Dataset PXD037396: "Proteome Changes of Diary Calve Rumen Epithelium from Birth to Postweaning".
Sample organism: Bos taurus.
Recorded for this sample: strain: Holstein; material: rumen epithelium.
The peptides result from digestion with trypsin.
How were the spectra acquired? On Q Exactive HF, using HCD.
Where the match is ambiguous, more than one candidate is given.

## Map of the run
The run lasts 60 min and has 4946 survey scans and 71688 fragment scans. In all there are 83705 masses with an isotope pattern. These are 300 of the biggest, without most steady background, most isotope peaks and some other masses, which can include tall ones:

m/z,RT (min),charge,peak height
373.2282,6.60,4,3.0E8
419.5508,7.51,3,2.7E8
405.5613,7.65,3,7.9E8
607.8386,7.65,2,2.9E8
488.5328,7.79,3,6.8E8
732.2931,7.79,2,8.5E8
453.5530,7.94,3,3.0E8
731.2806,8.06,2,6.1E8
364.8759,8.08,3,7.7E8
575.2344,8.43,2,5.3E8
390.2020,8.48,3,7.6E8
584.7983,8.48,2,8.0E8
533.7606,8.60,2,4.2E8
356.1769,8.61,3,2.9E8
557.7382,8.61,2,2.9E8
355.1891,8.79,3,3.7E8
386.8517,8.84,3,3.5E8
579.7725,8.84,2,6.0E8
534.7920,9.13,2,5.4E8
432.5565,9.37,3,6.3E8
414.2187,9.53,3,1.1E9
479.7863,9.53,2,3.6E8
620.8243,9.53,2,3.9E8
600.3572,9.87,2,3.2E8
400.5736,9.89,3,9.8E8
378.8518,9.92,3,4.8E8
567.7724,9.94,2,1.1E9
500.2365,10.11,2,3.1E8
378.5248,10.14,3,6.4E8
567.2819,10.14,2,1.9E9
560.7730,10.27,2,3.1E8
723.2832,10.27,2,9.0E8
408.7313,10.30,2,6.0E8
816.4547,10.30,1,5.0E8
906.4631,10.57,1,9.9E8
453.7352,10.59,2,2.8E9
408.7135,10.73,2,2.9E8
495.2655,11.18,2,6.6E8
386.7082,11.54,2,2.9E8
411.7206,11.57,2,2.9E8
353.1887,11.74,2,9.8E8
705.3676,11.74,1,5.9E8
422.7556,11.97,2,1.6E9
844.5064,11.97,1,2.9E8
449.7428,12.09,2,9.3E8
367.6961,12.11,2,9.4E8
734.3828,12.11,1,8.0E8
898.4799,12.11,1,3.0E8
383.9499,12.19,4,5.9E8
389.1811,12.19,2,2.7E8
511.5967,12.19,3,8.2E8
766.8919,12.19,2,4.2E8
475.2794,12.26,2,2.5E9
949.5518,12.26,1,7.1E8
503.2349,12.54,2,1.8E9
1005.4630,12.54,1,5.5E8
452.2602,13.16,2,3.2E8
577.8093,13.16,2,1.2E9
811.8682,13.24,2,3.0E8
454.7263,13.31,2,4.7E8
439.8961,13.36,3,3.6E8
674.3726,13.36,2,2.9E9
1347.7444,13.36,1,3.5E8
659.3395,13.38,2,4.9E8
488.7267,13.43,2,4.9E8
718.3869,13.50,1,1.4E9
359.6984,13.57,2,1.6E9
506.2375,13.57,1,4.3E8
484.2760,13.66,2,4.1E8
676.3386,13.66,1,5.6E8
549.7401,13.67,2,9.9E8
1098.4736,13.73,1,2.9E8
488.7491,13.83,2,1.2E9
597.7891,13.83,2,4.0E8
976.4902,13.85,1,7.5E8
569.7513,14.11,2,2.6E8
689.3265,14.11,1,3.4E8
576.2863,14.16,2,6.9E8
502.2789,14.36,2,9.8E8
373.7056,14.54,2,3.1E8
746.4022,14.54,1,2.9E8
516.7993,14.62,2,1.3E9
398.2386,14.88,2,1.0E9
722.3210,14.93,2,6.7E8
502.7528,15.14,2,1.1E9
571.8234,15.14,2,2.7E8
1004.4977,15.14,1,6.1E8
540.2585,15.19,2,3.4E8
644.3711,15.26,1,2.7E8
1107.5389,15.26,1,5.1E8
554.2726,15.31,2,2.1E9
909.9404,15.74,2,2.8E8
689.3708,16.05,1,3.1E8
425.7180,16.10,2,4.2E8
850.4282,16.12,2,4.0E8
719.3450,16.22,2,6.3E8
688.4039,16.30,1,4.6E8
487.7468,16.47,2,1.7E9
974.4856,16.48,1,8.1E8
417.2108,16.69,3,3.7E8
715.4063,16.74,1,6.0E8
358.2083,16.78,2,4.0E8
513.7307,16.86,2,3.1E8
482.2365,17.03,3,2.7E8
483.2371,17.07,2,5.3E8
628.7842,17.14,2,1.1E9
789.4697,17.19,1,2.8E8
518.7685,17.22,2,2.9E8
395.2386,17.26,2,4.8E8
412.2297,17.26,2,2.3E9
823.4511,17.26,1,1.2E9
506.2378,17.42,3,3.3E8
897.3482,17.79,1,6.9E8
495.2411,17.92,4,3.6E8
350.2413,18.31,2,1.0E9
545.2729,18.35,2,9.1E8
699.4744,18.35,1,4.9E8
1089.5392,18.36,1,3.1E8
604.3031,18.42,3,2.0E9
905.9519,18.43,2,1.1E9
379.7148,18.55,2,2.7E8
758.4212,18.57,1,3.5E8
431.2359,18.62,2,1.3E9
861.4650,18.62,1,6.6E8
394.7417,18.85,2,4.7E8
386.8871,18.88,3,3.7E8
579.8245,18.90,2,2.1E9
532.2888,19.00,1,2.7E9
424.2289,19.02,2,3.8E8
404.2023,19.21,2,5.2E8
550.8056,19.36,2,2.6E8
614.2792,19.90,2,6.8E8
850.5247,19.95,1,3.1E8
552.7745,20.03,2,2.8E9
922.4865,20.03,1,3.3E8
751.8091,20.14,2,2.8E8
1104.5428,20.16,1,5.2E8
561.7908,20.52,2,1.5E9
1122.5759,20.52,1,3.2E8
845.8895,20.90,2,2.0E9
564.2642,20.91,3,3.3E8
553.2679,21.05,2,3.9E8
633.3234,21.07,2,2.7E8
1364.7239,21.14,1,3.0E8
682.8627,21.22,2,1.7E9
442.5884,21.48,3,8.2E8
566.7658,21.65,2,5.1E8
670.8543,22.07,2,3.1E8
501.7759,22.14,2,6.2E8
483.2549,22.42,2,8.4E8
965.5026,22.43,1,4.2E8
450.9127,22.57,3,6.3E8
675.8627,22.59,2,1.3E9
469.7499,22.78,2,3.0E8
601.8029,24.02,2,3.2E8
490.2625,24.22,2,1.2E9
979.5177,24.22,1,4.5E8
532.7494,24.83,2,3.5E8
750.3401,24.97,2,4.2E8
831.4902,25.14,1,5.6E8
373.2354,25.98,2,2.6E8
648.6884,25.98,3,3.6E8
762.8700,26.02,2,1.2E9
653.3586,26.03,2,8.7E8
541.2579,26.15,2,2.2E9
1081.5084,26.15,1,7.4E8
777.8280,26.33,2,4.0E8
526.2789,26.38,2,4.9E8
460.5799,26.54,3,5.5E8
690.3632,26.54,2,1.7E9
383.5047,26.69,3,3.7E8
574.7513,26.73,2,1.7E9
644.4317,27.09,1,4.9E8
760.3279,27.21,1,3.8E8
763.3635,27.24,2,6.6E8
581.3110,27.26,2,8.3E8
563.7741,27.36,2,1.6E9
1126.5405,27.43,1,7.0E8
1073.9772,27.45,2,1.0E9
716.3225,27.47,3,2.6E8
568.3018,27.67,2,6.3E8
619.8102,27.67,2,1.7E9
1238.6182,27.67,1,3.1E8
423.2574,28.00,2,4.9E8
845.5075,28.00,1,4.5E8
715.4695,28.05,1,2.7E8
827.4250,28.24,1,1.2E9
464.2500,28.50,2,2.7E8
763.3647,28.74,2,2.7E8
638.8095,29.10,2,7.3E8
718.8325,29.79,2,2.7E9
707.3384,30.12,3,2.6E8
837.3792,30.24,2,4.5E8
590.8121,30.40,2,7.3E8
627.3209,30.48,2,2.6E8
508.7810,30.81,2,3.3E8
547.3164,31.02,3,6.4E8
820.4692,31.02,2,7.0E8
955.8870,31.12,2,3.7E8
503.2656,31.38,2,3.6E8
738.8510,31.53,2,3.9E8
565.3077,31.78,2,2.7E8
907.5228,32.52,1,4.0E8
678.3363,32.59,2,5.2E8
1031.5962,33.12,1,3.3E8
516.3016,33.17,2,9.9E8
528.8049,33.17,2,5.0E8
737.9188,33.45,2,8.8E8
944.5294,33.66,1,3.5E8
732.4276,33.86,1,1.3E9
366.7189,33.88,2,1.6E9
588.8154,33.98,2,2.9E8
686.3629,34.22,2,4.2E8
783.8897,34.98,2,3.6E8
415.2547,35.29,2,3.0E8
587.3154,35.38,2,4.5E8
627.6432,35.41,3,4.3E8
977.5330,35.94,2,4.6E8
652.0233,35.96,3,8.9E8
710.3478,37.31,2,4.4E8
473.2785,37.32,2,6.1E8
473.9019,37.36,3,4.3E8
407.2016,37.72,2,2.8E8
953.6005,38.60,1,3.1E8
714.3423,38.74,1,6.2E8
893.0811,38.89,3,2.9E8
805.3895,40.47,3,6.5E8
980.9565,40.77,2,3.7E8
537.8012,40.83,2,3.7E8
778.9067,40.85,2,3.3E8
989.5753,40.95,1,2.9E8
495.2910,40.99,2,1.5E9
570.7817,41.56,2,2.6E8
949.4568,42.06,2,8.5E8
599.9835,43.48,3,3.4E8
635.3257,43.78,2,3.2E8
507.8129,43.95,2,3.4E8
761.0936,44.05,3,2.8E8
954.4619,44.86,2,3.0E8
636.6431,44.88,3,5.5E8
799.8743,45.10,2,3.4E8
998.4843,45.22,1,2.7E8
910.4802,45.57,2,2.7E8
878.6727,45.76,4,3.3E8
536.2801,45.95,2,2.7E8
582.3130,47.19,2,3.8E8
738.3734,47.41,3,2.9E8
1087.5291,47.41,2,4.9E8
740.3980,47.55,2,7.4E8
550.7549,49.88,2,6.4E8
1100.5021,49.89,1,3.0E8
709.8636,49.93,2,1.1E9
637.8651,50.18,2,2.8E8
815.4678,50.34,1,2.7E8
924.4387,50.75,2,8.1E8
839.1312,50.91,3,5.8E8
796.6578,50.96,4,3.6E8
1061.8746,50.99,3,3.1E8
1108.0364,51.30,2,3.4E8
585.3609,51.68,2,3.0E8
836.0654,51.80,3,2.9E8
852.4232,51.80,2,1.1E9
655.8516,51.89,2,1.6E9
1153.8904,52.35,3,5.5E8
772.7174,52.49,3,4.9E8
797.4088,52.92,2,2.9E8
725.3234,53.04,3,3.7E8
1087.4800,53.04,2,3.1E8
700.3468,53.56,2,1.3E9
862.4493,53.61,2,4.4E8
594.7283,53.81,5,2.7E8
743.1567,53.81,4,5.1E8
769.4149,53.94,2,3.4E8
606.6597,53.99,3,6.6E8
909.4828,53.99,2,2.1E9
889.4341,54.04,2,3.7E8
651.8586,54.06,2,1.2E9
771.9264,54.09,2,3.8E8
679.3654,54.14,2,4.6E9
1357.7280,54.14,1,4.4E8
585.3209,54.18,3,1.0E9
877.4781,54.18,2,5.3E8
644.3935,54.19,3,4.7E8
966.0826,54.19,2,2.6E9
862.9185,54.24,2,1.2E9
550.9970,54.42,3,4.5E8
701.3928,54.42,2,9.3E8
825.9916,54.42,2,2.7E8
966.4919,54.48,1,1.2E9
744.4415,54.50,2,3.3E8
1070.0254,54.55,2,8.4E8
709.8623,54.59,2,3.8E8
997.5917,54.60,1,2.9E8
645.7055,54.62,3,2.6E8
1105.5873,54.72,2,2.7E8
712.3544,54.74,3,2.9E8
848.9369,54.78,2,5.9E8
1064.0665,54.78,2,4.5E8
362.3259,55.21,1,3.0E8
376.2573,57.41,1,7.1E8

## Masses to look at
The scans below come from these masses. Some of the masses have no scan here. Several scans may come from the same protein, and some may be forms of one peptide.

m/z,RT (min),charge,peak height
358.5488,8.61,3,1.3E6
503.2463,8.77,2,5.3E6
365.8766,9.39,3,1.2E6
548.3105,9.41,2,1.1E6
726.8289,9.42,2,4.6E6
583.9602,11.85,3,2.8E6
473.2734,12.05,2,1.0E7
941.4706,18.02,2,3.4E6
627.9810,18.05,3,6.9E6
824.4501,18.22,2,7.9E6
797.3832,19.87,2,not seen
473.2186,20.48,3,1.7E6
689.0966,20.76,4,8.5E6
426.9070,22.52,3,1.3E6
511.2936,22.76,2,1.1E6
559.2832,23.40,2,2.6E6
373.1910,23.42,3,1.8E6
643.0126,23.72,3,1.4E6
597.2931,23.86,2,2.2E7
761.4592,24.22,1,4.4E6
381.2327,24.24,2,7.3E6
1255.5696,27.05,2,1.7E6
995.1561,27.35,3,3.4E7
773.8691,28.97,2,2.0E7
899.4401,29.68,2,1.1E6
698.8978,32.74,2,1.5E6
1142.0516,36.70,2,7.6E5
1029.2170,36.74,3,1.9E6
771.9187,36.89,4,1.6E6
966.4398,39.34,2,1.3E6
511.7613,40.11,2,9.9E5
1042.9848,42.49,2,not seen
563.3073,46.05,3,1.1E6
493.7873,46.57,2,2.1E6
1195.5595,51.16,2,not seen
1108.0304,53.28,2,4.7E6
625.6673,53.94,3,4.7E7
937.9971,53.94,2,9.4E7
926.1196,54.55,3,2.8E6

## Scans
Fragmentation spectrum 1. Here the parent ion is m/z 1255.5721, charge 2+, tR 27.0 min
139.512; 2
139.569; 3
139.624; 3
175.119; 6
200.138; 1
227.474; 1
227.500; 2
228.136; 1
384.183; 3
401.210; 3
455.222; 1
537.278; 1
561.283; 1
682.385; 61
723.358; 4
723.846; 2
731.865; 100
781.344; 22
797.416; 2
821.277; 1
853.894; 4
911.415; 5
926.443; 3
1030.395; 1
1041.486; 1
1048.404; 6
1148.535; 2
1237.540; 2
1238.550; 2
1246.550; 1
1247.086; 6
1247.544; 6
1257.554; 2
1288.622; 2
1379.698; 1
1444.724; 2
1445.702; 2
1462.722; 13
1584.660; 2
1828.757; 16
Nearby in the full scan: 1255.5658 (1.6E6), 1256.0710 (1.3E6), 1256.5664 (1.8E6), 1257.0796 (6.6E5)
Likeliest peptide: NLSSATDDEDPPARDEDPLAPER - 90%
Peak assignments: y13++ at 731.865, y6 at 682.385, b17 at 1828.757, y13 at 1462.722, b10 at 1048.404, y1 at 175.119, y16++ at 911.415, y13-NH3++ at 723.358, y15++ at 853.894, y8 at 926.443, y3 at 401.210, b4-H2O at 384.183, y7 at 797.416, y13-NH3 at 1445.702, b15 at 1584.660, y13-H2O at 1444.724, y9 at 1041.486, internal PPARD at 537.278, prec-H2O++ at 1246.550, b10-H2O at 1030.395, b5-H2O at 455.222, b2 at 228.136, a2 at 200.138

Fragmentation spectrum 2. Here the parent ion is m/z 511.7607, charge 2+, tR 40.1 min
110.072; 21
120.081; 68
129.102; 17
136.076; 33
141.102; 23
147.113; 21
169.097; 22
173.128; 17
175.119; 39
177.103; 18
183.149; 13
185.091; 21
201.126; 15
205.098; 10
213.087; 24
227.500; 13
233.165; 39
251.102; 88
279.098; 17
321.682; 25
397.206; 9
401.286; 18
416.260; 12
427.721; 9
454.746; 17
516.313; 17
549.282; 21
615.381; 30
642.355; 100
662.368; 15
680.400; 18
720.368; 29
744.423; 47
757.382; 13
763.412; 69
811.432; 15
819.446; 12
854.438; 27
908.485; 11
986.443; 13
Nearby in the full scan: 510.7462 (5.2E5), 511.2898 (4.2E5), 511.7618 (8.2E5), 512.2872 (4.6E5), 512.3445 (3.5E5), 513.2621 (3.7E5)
Likeliest peptide: DYEVDLLR - 99%
Peak assignments: a2 at 251.102, y6 at 744.423, y1 at 175.119, Y immonium at 136.076, y5 at 615.381, y3 at 401.286, b2 at 279.098, y4 at 516.313

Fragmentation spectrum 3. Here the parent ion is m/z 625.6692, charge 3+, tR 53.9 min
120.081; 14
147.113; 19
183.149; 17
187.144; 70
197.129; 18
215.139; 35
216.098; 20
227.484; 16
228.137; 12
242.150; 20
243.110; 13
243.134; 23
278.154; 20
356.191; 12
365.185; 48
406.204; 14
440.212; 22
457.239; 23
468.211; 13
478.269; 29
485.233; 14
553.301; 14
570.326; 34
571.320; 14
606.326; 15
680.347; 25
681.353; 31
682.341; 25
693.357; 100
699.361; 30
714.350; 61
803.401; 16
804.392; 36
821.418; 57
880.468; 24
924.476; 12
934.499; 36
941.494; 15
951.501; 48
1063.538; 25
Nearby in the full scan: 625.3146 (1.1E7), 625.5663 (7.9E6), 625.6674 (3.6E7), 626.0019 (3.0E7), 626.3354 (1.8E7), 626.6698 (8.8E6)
Likeliest peptide: TLQNLEIELQSQLSMK - 99%
Peak assignments: y6 at 693.357, a2 at 187.144, y7 at 821.418, y3 at 365.185, y8 at 934.499, y7-NH3 at 804.392, b2 at 215.139, b5 at 570.326, b6-H2O at 681.353, b6 at 699.361, y4 at 478.269, b6-NH3 at 682.341, y9 at 1063.538, b4 at 457.239, internal LE at 243.134, b4-NH3 at 440.212, internal LQ at 242.150, internal QS at 216.098, y2 at 278.154, y1 at 147.113, b2-H2O at 197.129, y7-H2O at 803.401, b8 at 941.494, y5 at 606.326, b5-NH3 at 553.301, internal QNLE at 485.233, internal QN at 243.110, internal LQN at 356.191, b8-NH3 at 924.476

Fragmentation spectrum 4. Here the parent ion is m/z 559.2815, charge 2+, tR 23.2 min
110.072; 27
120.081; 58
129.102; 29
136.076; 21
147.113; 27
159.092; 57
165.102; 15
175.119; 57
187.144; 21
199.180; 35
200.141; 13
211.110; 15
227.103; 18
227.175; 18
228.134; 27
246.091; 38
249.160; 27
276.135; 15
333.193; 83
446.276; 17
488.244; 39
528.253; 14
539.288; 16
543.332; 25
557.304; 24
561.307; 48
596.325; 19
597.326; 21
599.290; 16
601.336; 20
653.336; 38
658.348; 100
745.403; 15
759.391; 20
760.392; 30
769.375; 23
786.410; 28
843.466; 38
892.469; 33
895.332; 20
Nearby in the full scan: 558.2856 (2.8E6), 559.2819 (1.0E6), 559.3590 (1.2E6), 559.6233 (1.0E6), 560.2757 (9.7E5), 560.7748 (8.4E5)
Likeliest peptide: MNLYGLHGGR - 90%
Peak assignments: y1 at 175.119, b2 at 246.091, H immonium at 110.072, Y immonium at 136.076, y7 at 759.391, y6 at 596.325

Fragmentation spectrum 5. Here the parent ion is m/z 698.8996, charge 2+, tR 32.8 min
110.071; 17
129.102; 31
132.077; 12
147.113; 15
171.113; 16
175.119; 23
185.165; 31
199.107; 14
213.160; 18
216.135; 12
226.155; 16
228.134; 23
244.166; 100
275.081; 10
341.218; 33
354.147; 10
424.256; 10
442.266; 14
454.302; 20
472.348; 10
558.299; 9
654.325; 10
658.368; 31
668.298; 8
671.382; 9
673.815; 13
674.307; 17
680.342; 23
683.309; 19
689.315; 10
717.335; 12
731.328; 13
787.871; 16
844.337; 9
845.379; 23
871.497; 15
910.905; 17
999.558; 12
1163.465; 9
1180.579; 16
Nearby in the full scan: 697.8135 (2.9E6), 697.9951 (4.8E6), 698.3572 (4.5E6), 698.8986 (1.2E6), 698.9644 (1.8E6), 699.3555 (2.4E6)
Likeliest peptide: VGIQQSLLSQPAR - 90%
Peak assignments: a2 at 129.102, y1 at 175.119, y8 at 871.497, y9 at 999.558, y5 at 558.299, y6 at 671.382

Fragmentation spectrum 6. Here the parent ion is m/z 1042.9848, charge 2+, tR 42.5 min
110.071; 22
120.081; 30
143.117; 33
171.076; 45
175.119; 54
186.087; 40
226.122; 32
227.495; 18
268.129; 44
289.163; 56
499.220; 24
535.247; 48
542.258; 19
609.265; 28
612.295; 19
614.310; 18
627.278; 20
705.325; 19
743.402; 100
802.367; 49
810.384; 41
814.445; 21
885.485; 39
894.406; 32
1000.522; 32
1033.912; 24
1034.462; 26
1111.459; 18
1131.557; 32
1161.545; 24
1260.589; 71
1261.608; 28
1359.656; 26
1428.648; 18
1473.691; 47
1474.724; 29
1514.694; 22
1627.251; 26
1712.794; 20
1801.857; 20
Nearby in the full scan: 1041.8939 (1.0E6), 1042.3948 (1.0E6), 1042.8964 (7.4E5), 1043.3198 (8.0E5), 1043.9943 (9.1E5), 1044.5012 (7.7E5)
Likeliest peptide: GQVGGDVN[-17.0265]VEM[+15.9949]DAAPGVDLSR - 25% / GQ[-17.0265]VGGDVNVEM[+15.9949]DAAPGVDLSR - 5%
Peak assignments for the leading candidate: y7 at 743.402, y1 at 175.119, b3-NH3 at 268.129, b2 at 186.087, y9 at 885.485, y10 at 1000.522, prec-NH3++ at 1034.462, y8 at 814.445

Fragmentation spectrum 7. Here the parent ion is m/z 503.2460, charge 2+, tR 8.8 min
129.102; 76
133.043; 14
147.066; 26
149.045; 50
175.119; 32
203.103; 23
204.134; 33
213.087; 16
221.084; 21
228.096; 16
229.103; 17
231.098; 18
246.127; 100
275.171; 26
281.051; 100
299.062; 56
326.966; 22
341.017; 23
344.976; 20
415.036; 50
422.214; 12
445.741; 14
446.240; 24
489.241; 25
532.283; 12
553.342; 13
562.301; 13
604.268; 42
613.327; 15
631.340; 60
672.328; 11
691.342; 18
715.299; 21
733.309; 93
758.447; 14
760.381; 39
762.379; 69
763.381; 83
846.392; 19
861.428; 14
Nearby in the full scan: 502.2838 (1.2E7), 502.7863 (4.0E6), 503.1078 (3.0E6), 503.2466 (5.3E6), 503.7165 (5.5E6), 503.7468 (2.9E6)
Likeliest peptide: GSTEEGGLAGK - 99%
Peak assignments: y1-H2O at 129.102, y7 at 631.340, y8 at 760.381, y2 at 204.134, y3 at 275.171, b3-H2O at 228.096, y7-H2O at 613.327, y9 at 861.428, y9-H2O++ at 422.214
Likely interfering peptide: C[+57.0215]LEDENAR (2+), giving y1 at 175.119, y4 at 489.241, y5 at 604.268, y6 at 733.309, y7 at 846.392

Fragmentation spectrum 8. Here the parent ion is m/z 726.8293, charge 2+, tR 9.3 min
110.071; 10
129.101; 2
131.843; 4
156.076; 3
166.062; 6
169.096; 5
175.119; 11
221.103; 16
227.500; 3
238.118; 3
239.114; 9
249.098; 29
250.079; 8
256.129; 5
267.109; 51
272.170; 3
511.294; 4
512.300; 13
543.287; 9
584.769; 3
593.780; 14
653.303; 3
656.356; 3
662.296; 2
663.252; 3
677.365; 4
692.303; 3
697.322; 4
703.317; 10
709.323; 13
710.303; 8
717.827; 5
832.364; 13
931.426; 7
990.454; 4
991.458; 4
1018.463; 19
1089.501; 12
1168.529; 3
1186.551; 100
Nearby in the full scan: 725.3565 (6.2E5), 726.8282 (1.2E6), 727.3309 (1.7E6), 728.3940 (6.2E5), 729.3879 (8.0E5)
Likeliest peptide: EHPASVEC[+57.0215]PSSPR - 99%
Peak assignments: y11 at 1186.551, b2 at 267.109, b2-H2O at 249.098, y9 at 1018.463, y11++ at 593.780, y7 at 832.364, y10 at 1089.501, y1 at 175.119, y6 at 703.317, H immonium at 110.071, y5 at 543.287, a2 at 239.114, y8 at 931.426, internal PAS at 256.129, prec-H2O++ at 717.827, internal PA at 169.096, y12-H2O++ at 653.303, y2 at 272.170, y11-H2O++ at 584.769, internal PAS-H2O at 238.118, y11-H2O at 1168.529

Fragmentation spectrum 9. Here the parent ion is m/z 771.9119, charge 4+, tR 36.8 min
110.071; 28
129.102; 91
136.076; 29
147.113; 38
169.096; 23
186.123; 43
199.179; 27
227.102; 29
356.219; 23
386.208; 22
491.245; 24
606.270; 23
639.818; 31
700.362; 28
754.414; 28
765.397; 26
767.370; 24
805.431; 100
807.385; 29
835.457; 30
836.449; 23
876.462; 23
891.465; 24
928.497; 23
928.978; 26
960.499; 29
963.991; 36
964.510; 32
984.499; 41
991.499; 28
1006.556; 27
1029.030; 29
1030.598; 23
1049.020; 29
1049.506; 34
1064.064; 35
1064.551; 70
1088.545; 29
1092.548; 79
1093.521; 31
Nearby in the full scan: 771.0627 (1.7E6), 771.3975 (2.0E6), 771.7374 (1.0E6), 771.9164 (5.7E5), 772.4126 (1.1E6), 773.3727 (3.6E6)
Likeliest peptide: SKPELPPGLSPEATAPITASRPEGGEPALSK - 60%
Peak assignments: y16++ at 805.431, y1-H2O at 129.102, y10 at 984.499, y1 at 147.113, b20-NH3++ at 964.510, y14++ at 700.362, b10 at 1006.556, y18++ at 891.465

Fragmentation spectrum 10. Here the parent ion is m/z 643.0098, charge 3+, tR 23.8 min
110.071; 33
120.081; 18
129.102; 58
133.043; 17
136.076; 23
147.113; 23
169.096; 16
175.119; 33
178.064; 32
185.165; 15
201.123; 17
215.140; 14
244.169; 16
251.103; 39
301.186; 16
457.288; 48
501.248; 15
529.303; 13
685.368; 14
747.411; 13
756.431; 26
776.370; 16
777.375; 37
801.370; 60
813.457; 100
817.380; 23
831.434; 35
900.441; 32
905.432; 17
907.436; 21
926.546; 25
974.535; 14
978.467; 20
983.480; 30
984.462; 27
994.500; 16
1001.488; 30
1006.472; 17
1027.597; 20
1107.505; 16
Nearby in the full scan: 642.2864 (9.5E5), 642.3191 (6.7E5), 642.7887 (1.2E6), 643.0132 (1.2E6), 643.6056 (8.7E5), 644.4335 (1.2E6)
Likeliest peptide: VRGEETEVTIGGLEPGRK - 90%
Peak assignments: y8 at 813.457, b7 at 801.370, y1-H2O at 129.102, y4 at 457.288, b8 at 900.441, b9-H2O at 983.480, b9 at 1001.488, b9-NH3 at 984.462, y7 at 756.431, y9 at 926.546, y1 at 147.113, y10 at 1027.597, b2-NH3++ at 120.081, internal VT at 201.123, b9++ at 501.248, internal TI at 215.140

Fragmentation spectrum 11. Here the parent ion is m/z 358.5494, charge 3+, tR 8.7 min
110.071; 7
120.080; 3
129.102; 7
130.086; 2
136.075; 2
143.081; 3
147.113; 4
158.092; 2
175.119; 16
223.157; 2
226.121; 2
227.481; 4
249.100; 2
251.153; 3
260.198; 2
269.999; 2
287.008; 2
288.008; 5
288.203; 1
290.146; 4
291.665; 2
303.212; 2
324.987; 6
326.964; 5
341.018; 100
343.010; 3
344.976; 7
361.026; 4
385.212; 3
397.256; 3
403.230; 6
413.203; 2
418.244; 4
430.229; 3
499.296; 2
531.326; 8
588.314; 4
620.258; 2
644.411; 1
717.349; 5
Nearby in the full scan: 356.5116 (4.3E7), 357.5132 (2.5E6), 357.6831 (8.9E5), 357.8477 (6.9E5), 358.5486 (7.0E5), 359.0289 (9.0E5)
Likeliest peptide: KSDVILDRK - 90%
Peak assignments: y4 at 531.326, y1-H2O at 129.102, y3 at 418.244, y1 at 147.113, b4 at 430.229, y1-NH3 at 130.086, y2 at 303.212, b4-NH3 at 413.203, y5 at 644.411

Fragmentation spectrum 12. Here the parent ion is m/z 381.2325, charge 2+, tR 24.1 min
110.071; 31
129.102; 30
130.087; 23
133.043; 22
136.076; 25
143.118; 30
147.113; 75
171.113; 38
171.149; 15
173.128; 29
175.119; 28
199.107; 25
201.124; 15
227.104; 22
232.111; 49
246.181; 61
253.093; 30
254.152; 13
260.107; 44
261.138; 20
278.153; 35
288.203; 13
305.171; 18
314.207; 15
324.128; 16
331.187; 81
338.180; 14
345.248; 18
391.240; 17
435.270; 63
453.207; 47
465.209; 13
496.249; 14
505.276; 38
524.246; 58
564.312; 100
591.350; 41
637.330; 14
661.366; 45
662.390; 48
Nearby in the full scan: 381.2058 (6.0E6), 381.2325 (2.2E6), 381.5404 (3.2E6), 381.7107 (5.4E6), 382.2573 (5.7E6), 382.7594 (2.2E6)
Likeliest peptide: VASLLMK - 99%
Peak assignments: y1 at 147.113, y6 at 662.390, y5 at 591.350, b2 at 171.113, y2 at 278.153, y1-H2O at 129.102, a2 at 143.118, y1-NH3 at 130.087, y3 at 391.240, internal SLL at 314.207
Likely interfering peptide: SLHDALC[+57.0215]VVK (3+), giving b2 at 201.124, y2 at 246.181, b3 at 338.180, y3 at 345.248, b4 at 453.207, y4 at 505.276, b5 at 524.246, b6 at 637.330

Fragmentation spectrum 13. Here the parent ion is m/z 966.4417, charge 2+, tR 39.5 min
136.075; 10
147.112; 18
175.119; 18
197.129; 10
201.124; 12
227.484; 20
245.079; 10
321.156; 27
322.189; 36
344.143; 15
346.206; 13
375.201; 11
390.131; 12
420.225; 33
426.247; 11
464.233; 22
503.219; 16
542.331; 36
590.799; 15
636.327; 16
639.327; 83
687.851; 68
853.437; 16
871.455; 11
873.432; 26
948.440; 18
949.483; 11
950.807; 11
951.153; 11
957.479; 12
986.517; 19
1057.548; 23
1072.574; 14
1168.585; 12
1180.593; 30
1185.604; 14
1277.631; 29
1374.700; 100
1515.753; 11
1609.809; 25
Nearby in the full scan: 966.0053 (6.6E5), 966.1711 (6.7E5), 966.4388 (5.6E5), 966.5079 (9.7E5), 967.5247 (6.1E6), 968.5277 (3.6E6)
Likeliest peptide: DGDEGSWQALSEDPVAQK - 90%
Peak assignments: y5 at 542.331, y8 at 873.432, y10 at 1057.548, y9 at 986.517, y1 at 147.112, y11 at 1185.604, y3 at 346.206, y11-NH3 at 1168.585, y14 at 1515.753

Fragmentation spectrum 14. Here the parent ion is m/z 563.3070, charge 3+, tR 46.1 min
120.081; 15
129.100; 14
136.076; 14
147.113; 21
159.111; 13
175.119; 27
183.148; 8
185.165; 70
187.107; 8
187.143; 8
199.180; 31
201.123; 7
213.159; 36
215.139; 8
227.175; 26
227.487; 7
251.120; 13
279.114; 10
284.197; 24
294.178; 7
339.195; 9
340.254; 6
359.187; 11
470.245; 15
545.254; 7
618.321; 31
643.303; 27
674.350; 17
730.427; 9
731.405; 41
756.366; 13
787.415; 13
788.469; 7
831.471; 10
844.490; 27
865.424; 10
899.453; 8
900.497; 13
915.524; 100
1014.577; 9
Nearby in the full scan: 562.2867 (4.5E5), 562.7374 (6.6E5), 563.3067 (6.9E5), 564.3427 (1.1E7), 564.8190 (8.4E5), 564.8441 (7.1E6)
Likeliest peptide: ERVEELTTDLEILK - 90%
Peak assignments: b5 at 643.303, y1 at 147.113, y1-H2O at 129.100, y7 at 831.471, y6 at 730.427, y3++ at 187.143

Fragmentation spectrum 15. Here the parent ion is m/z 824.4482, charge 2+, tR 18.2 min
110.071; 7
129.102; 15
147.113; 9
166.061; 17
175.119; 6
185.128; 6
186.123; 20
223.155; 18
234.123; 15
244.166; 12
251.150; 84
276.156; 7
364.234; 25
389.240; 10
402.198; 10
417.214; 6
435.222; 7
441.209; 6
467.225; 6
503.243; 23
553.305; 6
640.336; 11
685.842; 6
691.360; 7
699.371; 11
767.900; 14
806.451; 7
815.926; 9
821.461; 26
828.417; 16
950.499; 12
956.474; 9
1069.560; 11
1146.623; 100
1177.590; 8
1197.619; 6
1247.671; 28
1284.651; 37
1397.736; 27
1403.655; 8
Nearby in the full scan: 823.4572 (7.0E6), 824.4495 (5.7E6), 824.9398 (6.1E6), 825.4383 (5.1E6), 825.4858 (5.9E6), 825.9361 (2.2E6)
Likeliest peptide: LHISQLQHENSTLK - 99%
Peak assignments: b2 at 251.150, y11 at 1284.651, y12 at 1397.736, b3 at 364.234, a2 at 223.155, y7 at 828.417, y1-H2O at 129.102, y13++ at 767.900, y9 at 1069.560, y12++ at 699.371, prec-NH3++ at 815.926, y1 at 147.113, y8 at 956.474, y6 at 691.360, H immonium at 110.071, b12-H2O++ at 685.842, y10 at 1197.619

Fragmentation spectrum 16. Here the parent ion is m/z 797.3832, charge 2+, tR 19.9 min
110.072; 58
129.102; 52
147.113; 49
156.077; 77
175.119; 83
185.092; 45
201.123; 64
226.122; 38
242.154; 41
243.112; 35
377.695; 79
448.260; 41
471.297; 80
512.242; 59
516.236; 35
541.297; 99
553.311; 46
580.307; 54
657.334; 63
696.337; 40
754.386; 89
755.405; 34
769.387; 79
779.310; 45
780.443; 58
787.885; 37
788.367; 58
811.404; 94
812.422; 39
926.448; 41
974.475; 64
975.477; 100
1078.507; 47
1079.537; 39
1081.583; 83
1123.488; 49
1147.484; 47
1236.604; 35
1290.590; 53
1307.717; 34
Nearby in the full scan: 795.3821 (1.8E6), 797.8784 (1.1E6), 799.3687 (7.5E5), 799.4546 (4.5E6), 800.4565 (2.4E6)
Likeliest peptide: LQNWAHEEDPQVK - 90%
Peak assignments: y4 at 471.297, prec-H2O++ at 788.367, H immonium at 110.072, y1-H2O at 129.102, y1 at 147.113, b9 at 1123.488, b2 at 242.154

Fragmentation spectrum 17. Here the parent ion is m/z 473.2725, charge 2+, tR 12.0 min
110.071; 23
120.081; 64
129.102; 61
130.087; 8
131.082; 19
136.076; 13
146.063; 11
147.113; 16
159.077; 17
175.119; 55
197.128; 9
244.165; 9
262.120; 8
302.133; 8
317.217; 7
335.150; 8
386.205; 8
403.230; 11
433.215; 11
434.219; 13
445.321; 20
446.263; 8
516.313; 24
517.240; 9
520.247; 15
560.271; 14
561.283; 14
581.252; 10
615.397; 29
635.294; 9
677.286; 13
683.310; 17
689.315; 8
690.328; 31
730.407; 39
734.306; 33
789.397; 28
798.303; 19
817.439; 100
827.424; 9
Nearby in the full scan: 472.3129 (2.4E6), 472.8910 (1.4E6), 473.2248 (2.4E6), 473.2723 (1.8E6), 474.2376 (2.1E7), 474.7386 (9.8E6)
Compared with scan 11, this peptide measures about 128.10 Da lighter. Shifted by that mass: that scan's y2 to 175.119 (y1 here), y4 to 403.230 (y3 here), y5 to 516.313 (y4 here).
Likeliest peptide: KSDVILDR - 99%
Peak assignments: y7 at 817.439, y1 at 175.119, y6 at 730.407, y4 at 516.313, y3 at 403.230, y3-NH3 at 386.205, internal SDV at 302.133

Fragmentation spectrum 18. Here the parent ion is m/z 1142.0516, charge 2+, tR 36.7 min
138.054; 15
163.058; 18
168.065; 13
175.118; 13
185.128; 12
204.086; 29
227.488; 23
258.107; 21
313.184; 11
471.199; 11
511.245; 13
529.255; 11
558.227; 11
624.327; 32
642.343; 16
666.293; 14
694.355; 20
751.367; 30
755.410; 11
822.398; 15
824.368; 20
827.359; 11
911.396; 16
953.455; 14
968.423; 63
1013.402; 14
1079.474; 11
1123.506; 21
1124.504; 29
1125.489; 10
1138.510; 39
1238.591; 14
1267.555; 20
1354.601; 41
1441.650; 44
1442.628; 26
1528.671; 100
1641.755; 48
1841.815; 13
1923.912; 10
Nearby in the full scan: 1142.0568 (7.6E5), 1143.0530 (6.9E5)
Likeliest peptide: AIQESLLSSSEGLGSGTSSETSR - 99%
Peak assignments: y16 at 1528.671, y10 at 968.423, y17 at 1641.755, y15 at 1441.650, y14 at 1354.601, y12 at 1138.510, b6-H2O at 624.327, internal QE at 258.107, y13 at 1267.555, y8 at 824.368, y9 at 911.396, b6 at 642.343, y6 at 666.293, b5-H2O at 511.245, y1 at 175.118, b2 at 185.128, b5 at 529.255, b3 at 313.184

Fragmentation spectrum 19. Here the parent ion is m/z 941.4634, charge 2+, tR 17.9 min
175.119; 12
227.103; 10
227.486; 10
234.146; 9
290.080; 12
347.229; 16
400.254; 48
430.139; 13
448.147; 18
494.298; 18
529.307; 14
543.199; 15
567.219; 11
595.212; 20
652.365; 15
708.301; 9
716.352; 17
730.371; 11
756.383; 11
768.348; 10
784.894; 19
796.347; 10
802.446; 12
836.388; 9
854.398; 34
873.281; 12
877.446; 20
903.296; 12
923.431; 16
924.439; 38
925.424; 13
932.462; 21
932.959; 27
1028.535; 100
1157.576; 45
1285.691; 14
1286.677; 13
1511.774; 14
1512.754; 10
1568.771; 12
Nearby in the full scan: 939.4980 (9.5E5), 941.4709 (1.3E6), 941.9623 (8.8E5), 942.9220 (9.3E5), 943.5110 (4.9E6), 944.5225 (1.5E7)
Likeliest peptide: GAGGAGPEKEPESSVGPLSR - 90%
Peak assignments: y10 at 1028.535, y11 at 1157.576, b10 at 854.398, prec-NH3++ at 932.959, prec-H2O++ at 932.462, y18++ at 877.446, y15++ at 784.894, y12 at 1285.691, y14 at 1511.774, y5 at 529.307, y8 at 802.446, y15 at 1568.771, y1 at 175.119, y14++ at 756.383, internal PE at 227.103, b10-H2O at 836.388

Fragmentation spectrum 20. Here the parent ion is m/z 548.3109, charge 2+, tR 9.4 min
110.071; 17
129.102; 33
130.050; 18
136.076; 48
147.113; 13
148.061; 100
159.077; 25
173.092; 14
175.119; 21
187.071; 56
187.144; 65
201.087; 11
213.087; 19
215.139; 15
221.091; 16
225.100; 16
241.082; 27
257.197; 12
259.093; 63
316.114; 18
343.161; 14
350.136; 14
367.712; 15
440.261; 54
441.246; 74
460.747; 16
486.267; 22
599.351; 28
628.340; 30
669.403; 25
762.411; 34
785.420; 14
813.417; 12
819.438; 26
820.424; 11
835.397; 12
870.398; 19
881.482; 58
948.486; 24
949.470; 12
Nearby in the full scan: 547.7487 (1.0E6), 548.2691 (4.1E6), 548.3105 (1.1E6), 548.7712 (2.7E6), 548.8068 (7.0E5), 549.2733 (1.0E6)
Likeliest peptide: TLPDTKPAPR - 90%
Peak assignments: y8++ at 441.246, a2 at 187.144, y8 at 881.482, y4 at 440.261, y6 at 669.403, y1 at 175.119, b2 at 215.139
Likely interfering peptide: KKNDIYGEE (2+), giving y1 at 148.061, b2 at 257.197, b4 at 486.267, b5 at 599.351, b6 at 762.411, b7 at 819.438

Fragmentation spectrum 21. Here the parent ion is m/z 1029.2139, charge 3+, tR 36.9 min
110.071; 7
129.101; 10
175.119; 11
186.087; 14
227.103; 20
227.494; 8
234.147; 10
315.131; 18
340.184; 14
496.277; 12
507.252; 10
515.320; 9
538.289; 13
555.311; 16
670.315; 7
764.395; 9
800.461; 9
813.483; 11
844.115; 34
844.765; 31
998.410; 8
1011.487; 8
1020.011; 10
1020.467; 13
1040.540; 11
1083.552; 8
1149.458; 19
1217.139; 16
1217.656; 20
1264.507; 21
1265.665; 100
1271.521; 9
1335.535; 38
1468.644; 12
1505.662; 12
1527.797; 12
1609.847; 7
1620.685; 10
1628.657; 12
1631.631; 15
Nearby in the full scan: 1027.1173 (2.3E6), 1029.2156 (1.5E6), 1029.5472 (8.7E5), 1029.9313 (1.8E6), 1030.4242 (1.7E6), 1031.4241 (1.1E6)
Likeliest peptide: SKPELPPGLSPEATAPITASRPEGGEPALSK isolated at M+1 - 60%
Peak assignments: y26++ at 1265.665, y25++ at 1217.139, b5 at 555.311, b5-NH3 at 538.289, y2 at 234.147, y1-H2O at 129.101, y5 at 515.320, y22++ at 1083.552, y16 at 1609.847

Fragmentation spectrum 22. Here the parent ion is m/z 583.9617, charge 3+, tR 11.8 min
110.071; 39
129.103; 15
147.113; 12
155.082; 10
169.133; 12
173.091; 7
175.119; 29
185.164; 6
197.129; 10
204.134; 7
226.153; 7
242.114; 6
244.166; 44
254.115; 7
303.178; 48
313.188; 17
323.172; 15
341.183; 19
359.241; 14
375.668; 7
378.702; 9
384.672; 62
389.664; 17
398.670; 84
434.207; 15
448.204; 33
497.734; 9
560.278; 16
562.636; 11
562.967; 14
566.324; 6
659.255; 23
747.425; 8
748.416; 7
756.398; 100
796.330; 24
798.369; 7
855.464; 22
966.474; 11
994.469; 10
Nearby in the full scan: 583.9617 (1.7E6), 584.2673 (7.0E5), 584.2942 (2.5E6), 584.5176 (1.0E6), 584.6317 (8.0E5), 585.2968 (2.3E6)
Likeliest peptide: DRDGQSHVVPVAADQR - 90%
Peak assignments: y7 at 756.398, b7++ at 398.670, y2 at 303.178, H immonium at 110.071, b8++ at 448.204, y1 at 175.119, b7 at 796.330, y8 at 855.464, b7-H2O++ at 389.664, y5 at 560.278, internal VP-CO at 169.133, a9 at 966.474, internal VP at 197.129, b9 at 994.469, y7++ at 378.702, b9++ at 497.734

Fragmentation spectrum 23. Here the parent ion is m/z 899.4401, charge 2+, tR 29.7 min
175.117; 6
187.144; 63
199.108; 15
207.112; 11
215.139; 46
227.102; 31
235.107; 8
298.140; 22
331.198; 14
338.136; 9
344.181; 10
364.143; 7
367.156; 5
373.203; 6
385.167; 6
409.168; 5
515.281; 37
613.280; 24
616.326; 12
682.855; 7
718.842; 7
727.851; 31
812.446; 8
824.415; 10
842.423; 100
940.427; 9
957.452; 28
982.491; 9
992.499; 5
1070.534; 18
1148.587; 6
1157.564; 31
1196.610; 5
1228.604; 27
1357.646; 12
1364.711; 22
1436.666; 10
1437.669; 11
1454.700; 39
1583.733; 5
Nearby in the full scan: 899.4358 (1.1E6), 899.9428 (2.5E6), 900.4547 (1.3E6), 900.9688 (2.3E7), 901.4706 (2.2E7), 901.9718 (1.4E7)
Likeliest peptide: TLEPEASLDPETPSPSK - 99%
Peak assignments: y8 at 842.423, a2 at 187.144, b2 at 215.139, y14 at 1454.700, y5 at 515.281, y11 at 1157.564, y14++ at 727.851, internal EP at 227.102, y9 at 957.452, y12 at 1228.604, internal PEASLD at 613.280, internal PEA at 298.140, y10 at 1070.534, internal TP at 199.108, y3 at 331.198, y6 at 616.326, y13 at 1357.646, y14-NH3 at 1437.669, b3 at 344.181, y8-H2O at 824.415, y9-NH3 at 940.427, y14-H2O++ at 718.842, y15 at 1583.733

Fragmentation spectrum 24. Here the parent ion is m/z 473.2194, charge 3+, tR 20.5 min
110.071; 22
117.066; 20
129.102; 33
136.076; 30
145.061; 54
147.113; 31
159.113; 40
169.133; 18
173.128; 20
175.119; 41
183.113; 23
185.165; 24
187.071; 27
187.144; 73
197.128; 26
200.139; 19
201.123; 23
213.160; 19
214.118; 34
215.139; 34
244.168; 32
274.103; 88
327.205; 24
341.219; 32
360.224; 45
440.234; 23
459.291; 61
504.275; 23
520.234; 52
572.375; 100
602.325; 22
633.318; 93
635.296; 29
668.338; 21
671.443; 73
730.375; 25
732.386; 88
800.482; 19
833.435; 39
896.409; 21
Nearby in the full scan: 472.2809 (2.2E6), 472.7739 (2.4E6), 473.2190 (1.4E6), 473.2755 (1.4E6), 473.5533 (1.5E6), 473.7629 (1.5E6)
Likeliest peptide: MNLYGFHDHQR - 90%
Peak assignments: y1 at 175.119, Y immonium at 136.076, y10-NH3++ at 635.296, y3 at 440.234, H immonium at 110.071, y7 at 896.409
Likely interfering peptide: LTVLSEER (2+), giving b2 at 215.139, y4 at 520.234, y5 at 633.318, y6 at 732.386, y7 at 833.435

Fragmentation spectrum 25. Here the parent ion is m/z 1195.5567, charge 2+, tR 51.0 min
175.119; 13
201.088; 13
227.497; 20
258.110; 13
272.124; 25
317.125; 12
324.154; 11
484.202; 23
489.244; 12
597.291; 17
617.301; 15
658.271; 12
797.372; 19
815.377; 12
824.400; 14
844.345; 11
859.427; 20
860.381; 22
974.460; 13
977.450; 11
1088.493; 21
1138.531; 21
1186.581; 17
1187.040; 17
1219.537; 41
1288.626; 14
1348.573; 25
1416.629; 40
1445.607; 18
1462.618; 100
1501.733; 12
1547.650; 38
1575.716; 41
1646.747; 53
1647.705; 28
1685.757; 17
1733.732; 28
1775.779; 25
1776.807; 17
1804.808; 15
Likeliest peptide: ETVGDLEAINEMNDELQENAR - 90%
Peak assignments: y12 at 1462.618, y14 at 1646.747, y13 at 1575.716, y10 at 1219.537, b13 at 1416.629, internal VGD at 272.124, y11 at 1348.573, y15 at 1775.779, b5-H2O at 484.202, y9 at 1088.493, y7 at 859.427, b8-H2O at 797.372, y12-NH3 at 1445.607, b6-H2O at 597.291, prec-NH3++ at 1187.040, y5 at 617.301, y1 at 175.119, internal EA at 201.088, y8 at 974.460, internal QE at 258.110, y4 at 489.244, b8 at 815.377

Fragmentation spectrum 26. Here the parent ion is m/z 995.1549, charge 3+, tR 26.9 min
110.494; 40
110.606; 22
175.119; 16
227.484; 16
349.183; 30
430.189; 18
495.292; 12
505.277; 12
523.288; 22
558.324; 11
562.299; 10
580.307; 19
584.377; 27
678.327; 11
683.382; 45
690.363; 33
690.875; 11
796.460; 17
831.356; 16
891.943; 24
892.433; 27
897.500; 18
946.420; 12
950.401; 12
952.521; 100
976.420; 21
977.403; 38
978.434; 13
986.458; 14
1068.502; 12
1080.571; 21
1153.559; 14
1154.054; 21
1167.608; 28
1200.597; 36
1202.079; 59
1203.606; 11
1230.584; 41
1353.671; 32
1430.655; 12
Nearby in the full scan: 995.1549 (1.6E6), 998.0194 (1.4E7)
Likeliest peptide: GPTGVEMEALTSAAVAALALYDMC[+57.0215]KAVSR isolated at M+1 - 35% / IGAPGPQGPPGSASAKGERGFPGADGPPGSPGR - 10%
Peak assignments for the leading candidate: y1 at 175.119, b11-H2O at 1068.502

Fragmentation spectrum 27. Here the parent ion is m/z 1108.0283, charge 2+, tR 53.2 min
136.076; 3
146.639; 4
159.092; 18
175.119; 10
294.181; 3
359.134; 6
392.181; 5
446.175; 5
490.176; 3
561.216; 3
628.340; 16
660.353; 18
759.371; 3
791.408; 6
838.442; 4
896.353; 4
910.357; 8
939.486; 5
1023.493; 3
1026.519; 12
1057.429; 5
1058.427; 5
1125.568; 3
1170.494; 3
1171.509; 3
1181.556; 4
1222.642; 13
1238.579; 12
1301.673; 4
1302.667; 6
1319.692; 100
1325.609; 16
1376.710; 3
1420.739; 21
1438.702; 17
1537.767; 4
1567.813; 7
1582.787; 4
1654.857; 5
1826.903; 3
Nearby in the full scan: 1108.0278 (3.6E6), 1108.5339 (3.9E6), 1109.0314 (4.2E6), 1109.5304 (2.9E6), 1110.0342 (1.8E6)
Likeliest peptide: AMWGDSFTPPVSTSFTTGGLR - 99%
Peak assignments: y13 at 1319.692, y14 at 1420.739, y13++ at 660.353, W immonium at 159.092, y12 at 1222.642, y10 at 1026.519, y1 at 175.119, y15 at 1567.813, internal WGD at 359.134, y13-NH3 at 1302.667, y16 at 1654.857, y9 at 939.486, y13-H2O at 1301.673, b8 at 896.353, y8 at 838.442, y18 at 1826.903, b11-H2O at 1171.509, internal MWGD at 490.176, internal PPV at 294.181, b5 at 561.216

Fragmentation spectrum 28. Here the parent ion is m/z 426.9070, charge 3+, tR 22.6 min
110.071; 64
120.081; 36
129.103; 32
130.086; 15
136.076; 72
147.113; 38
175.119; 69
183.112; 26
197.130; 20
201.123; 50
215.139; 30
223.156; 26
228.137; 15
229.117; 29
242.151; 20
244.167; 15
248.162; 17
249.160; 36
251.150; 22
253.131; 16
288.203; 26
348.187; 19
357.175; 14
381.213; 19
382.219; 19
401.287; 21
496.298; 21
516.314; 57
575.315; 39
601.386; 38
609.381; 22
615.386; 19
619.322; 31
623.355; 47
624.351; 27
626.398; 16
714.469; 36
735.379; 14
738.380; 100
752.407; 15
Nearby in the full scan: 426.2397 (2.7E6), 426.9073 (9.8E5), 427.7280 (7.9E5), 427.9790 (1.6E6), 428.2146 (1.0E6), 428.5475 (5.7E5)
Against scan 2, this peptide measures about 256.19 Da heavier. Shared peaks include that scan's y1, y3, y4 and y5.
Likeliest peptide: KKDYEVDLLR - 95%
Peak assignments: Y immonium at 136.076, y1 at 175.119, y4 at 516.314, b2++ at 129.103, y2 at 288.203, y3 at 401.287, y5 at 615.386

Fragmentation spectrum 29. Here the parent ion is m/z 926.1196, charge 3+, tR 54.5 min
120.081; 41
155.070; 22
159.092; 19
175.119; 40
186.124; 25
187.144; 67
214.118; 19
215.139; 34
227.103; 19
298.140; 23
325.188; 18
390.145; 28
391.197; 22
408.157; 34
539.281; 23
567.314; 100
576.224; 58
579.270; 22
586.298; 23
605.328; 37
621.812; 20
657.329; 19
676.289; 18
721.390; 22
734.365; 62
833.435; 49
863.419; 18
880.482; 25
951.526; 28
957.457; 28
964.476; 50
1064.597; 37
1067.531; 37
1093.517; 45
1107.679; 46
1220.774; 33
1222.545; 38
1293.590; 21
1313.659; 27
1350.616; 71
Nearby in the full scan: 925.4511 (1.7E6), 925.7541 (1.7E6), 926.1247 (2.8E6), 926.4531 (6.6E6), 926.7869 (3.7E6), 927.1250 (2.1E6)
Likeliest peptide: TIDELKEQVDAALGAEEMVETLTDR - 99%
Peak assignments: y12 at 1350.616, a2 at 187.144, y6 at 734.365, y8 at 964.476, y7 at 833.435, y9 at 1093.517, y1 at 175.119, y10 at 1222.545, y5 at 605.328, b2 at 215.139, b12 at 1313.659, b10++ at 586.298, y3 at 391.197, y11 at 1293.590, b11++ at 621.812, b12++ at 657.329
Likely interfering peptide: NVFDEAILAALEPPEPK (2+), giving b2 at 214.118, y5 at 567.314, b6 at 676.289, y8 at 880.482, y10 at 1064.597

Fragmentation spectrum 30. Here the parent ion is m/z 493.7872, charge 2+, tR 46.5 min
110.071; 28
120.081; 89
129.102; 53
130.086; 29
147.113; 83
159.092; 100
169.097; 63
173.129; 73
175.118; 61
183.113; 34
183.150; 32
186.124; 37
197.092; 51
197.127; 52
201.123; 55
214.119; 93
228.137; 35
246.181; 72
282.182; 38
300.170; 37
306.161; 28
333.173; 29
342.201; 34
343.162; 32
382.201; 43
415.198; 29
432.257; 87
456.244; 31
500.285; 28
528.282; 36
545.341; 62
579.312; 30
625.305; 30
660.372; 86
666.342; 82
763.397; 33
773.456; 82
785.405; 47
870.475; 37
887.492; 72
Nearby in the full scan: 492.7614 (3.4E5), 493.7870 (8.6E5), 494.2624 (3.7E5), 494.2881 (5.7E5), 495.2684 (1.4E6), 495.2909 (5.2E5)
Likeliest peptide: VNLDLWVK - 99%
Peak assignments: W immonium at 159.092, b2 at 214.119, y3 at 432.257, y5 at 660.372, y1 at 147.113, y6 at 773.456, y7 at 887.492, y2 at 246.181, y4 at 545.341, y1-H2O at 129.102, b2-NH3 at 197.092, a2 at 186.124, y7-NH3 at 870.475, internal LW at 300.170, internal LDLW at 528.282, internal LDL at 342.201, internal NLD at 343.162, internal NLDL at 456.244, internal DLW at 415.198, y1-NH3 at 130.086

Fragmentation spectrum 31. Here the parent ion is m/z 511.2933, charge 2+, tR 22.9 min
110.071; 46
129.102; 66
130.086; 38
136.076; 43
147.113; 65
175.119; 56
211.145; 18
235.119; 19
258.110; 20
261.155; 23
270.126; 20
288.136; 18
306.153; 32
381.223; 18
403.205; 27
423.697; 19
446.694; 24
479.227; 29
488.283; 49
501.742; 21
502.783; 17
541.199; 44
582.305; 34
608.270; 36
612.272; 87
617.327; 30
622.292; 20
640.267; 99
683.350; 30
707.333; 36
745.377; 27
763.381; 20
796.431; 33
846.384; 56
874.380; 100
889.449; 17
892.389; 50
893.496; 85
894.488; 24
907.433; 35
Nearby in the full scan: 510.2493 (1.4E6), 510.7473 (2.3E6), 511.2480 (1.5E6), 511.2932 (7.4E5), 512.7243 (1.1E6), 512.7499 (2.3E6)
Likeliest peptide: KPLTPYFR - 95%
Peak assignments: y7 at 893.496, y1 at 175.119, Y immonium at 136.076, y4 at 582.305, y6 at 796.431, y5 at 683.350, prec-NH3++ at 502.783

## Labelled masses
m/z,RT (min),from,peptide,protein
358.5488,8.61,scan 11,KSDVILDRK,C10H15orf48
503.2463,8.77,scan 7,GSTEEGGLAGK,LAD1
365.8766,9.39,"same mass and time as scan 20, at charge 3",TLPDTKPAPR,TNXB
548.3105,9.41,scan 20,TLPDTKPAPR,TNXB
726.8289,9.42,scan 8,EHPASVEC[+57.0215]PSSPR,LAD1
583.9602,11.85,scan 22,DRDGQSHVVPVAADQR,TNXB
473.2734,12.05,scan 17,KSDVILDR,C10H15orf48
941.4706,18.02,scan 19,GAGGAGPEKEPESSVGPLSR,LAD1
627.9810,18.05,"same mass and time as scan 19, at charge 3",GAGGAGPEKEPESSVGPLSR,LAD1
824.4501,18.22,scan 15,LHISQLQHENSTLK,DCTN1
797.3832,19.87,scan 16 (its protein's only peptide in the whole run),LQNWAHEEDPQVK,VPS11 (rests on one peptide)
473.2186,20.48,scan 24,MNLYGFHDHQR,TNXB
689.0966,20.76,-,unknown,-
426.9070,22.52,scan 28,KKDYEVDLLR,UBTF
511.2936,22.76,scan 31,KPLTPYFR,UBTF
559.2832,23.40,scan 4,MNLYGLHGGR,TNXB
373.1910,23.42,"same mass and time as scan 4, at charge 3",MNLYGLHGGR,TNXB
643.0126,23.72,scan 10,VRGEETEVTIGGLEPGRK,TNXB
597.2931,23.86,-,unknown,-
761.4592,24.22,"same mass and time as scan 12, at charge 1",VASLLMK,HPRT1
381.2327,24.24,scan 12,VASLLMK,HPRT1
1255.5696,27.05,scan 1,NLSSATDDEDPPARDEDPLAPER,LAD1
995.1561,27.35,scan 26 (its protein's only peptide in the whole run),GPTGVEMEALTSAAVAALALYDMC[+57.0215]KAVSR isolated at M+1 (only a guess),"MOCS1, if the peptide is right (rests on one peptide)"
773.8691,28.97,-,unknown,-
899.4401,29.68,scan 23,TLEPEASLDPETPSPSK,LAD1
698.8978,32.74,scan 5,VGIQQSLLSQPAR,POLDIP3
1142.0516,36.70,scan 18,AIQESLLSSSEGLGSGTSSETSR,ANKRD13A
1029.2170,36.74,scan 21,SKPELPPGLSPEATAPITASRPEGGEPALSK isolated at M+1 (uncertain),"PYM1, if the peptide is right"
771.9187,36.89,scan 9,SKPELPPGLSPEATAPITASRPEGGEPALSK (uncertain),"PYM1, if the peptide is right"
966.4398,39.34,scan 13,DGDEGSWQALSEDPVAQK,MBLAC1
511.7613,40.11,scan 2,DYEVDLLR,UBTF
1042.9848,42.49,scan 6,GQVGGDVN[-17.0265]VEM[+15.9949]DAAPGVDLSR (only a guess),"KRT14 (or a close relative), if the peptide is right"
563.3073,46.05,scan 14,ERVEELTTDLEILK,DCTN1
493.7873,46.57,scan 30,VNLDLWVK,UBTF
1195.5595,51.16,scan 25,ETVGDLEAINEMNDELQENAR,DCTN1
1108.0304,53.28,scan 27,AMWGDSFTPPVSTSFTTGGLR,TNXB
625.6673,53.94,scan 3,TLQNLEIELQSQLSMK,KRT14 (or a close relative)
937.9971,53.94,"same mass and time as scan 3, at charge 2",TLQNLEIELQSQLSMK,KRT14 (or a close relative)
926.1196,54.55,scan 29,TIDELKEQVDAALGAEEMVETLTDR,DCTN1

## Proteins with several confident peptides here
- Scans 1, 7, 8, 19 and 23: 5 peptides of Ladinin 1 (LAD1, A0A3S5ZP82). These scans cover residues 36-58, 130-140, 154-170, 235-247 and 251-270 of its 668 residues.
- Scans 2, 28, 30 and 31: 4 peptides of Nucleolar transcription factor 1 (UBTF, F1MCZ7). These scans cover residues 114-121, 351-360 and 621-628 of its 757 residues.
- Scans 4, 10, 20, 22, 24 and 27: 6 peptides of Tenascin XB (TNXB, A0AAA9RSG2). These scans cover residues 1796-1813, 1888-1903, 2681-2690, 3243-3253, 3475-3484 and 4131-4151 of its 4372 residues.
- Scans 11 and 17: 2 peptides of Chromosome 10 C15orf48 homolog (C10H15orf48, A5PK67). These scans cover residues 37-45 of its 83 residues.
- Scans 14, 15, 25 and 29: 4 peptides of Dynactin subunit 1 (DCTN1, A5PKJ3). These scans cover residues 293-306, 385-409, 422-442 and 1060-1073 of its 1239 residues.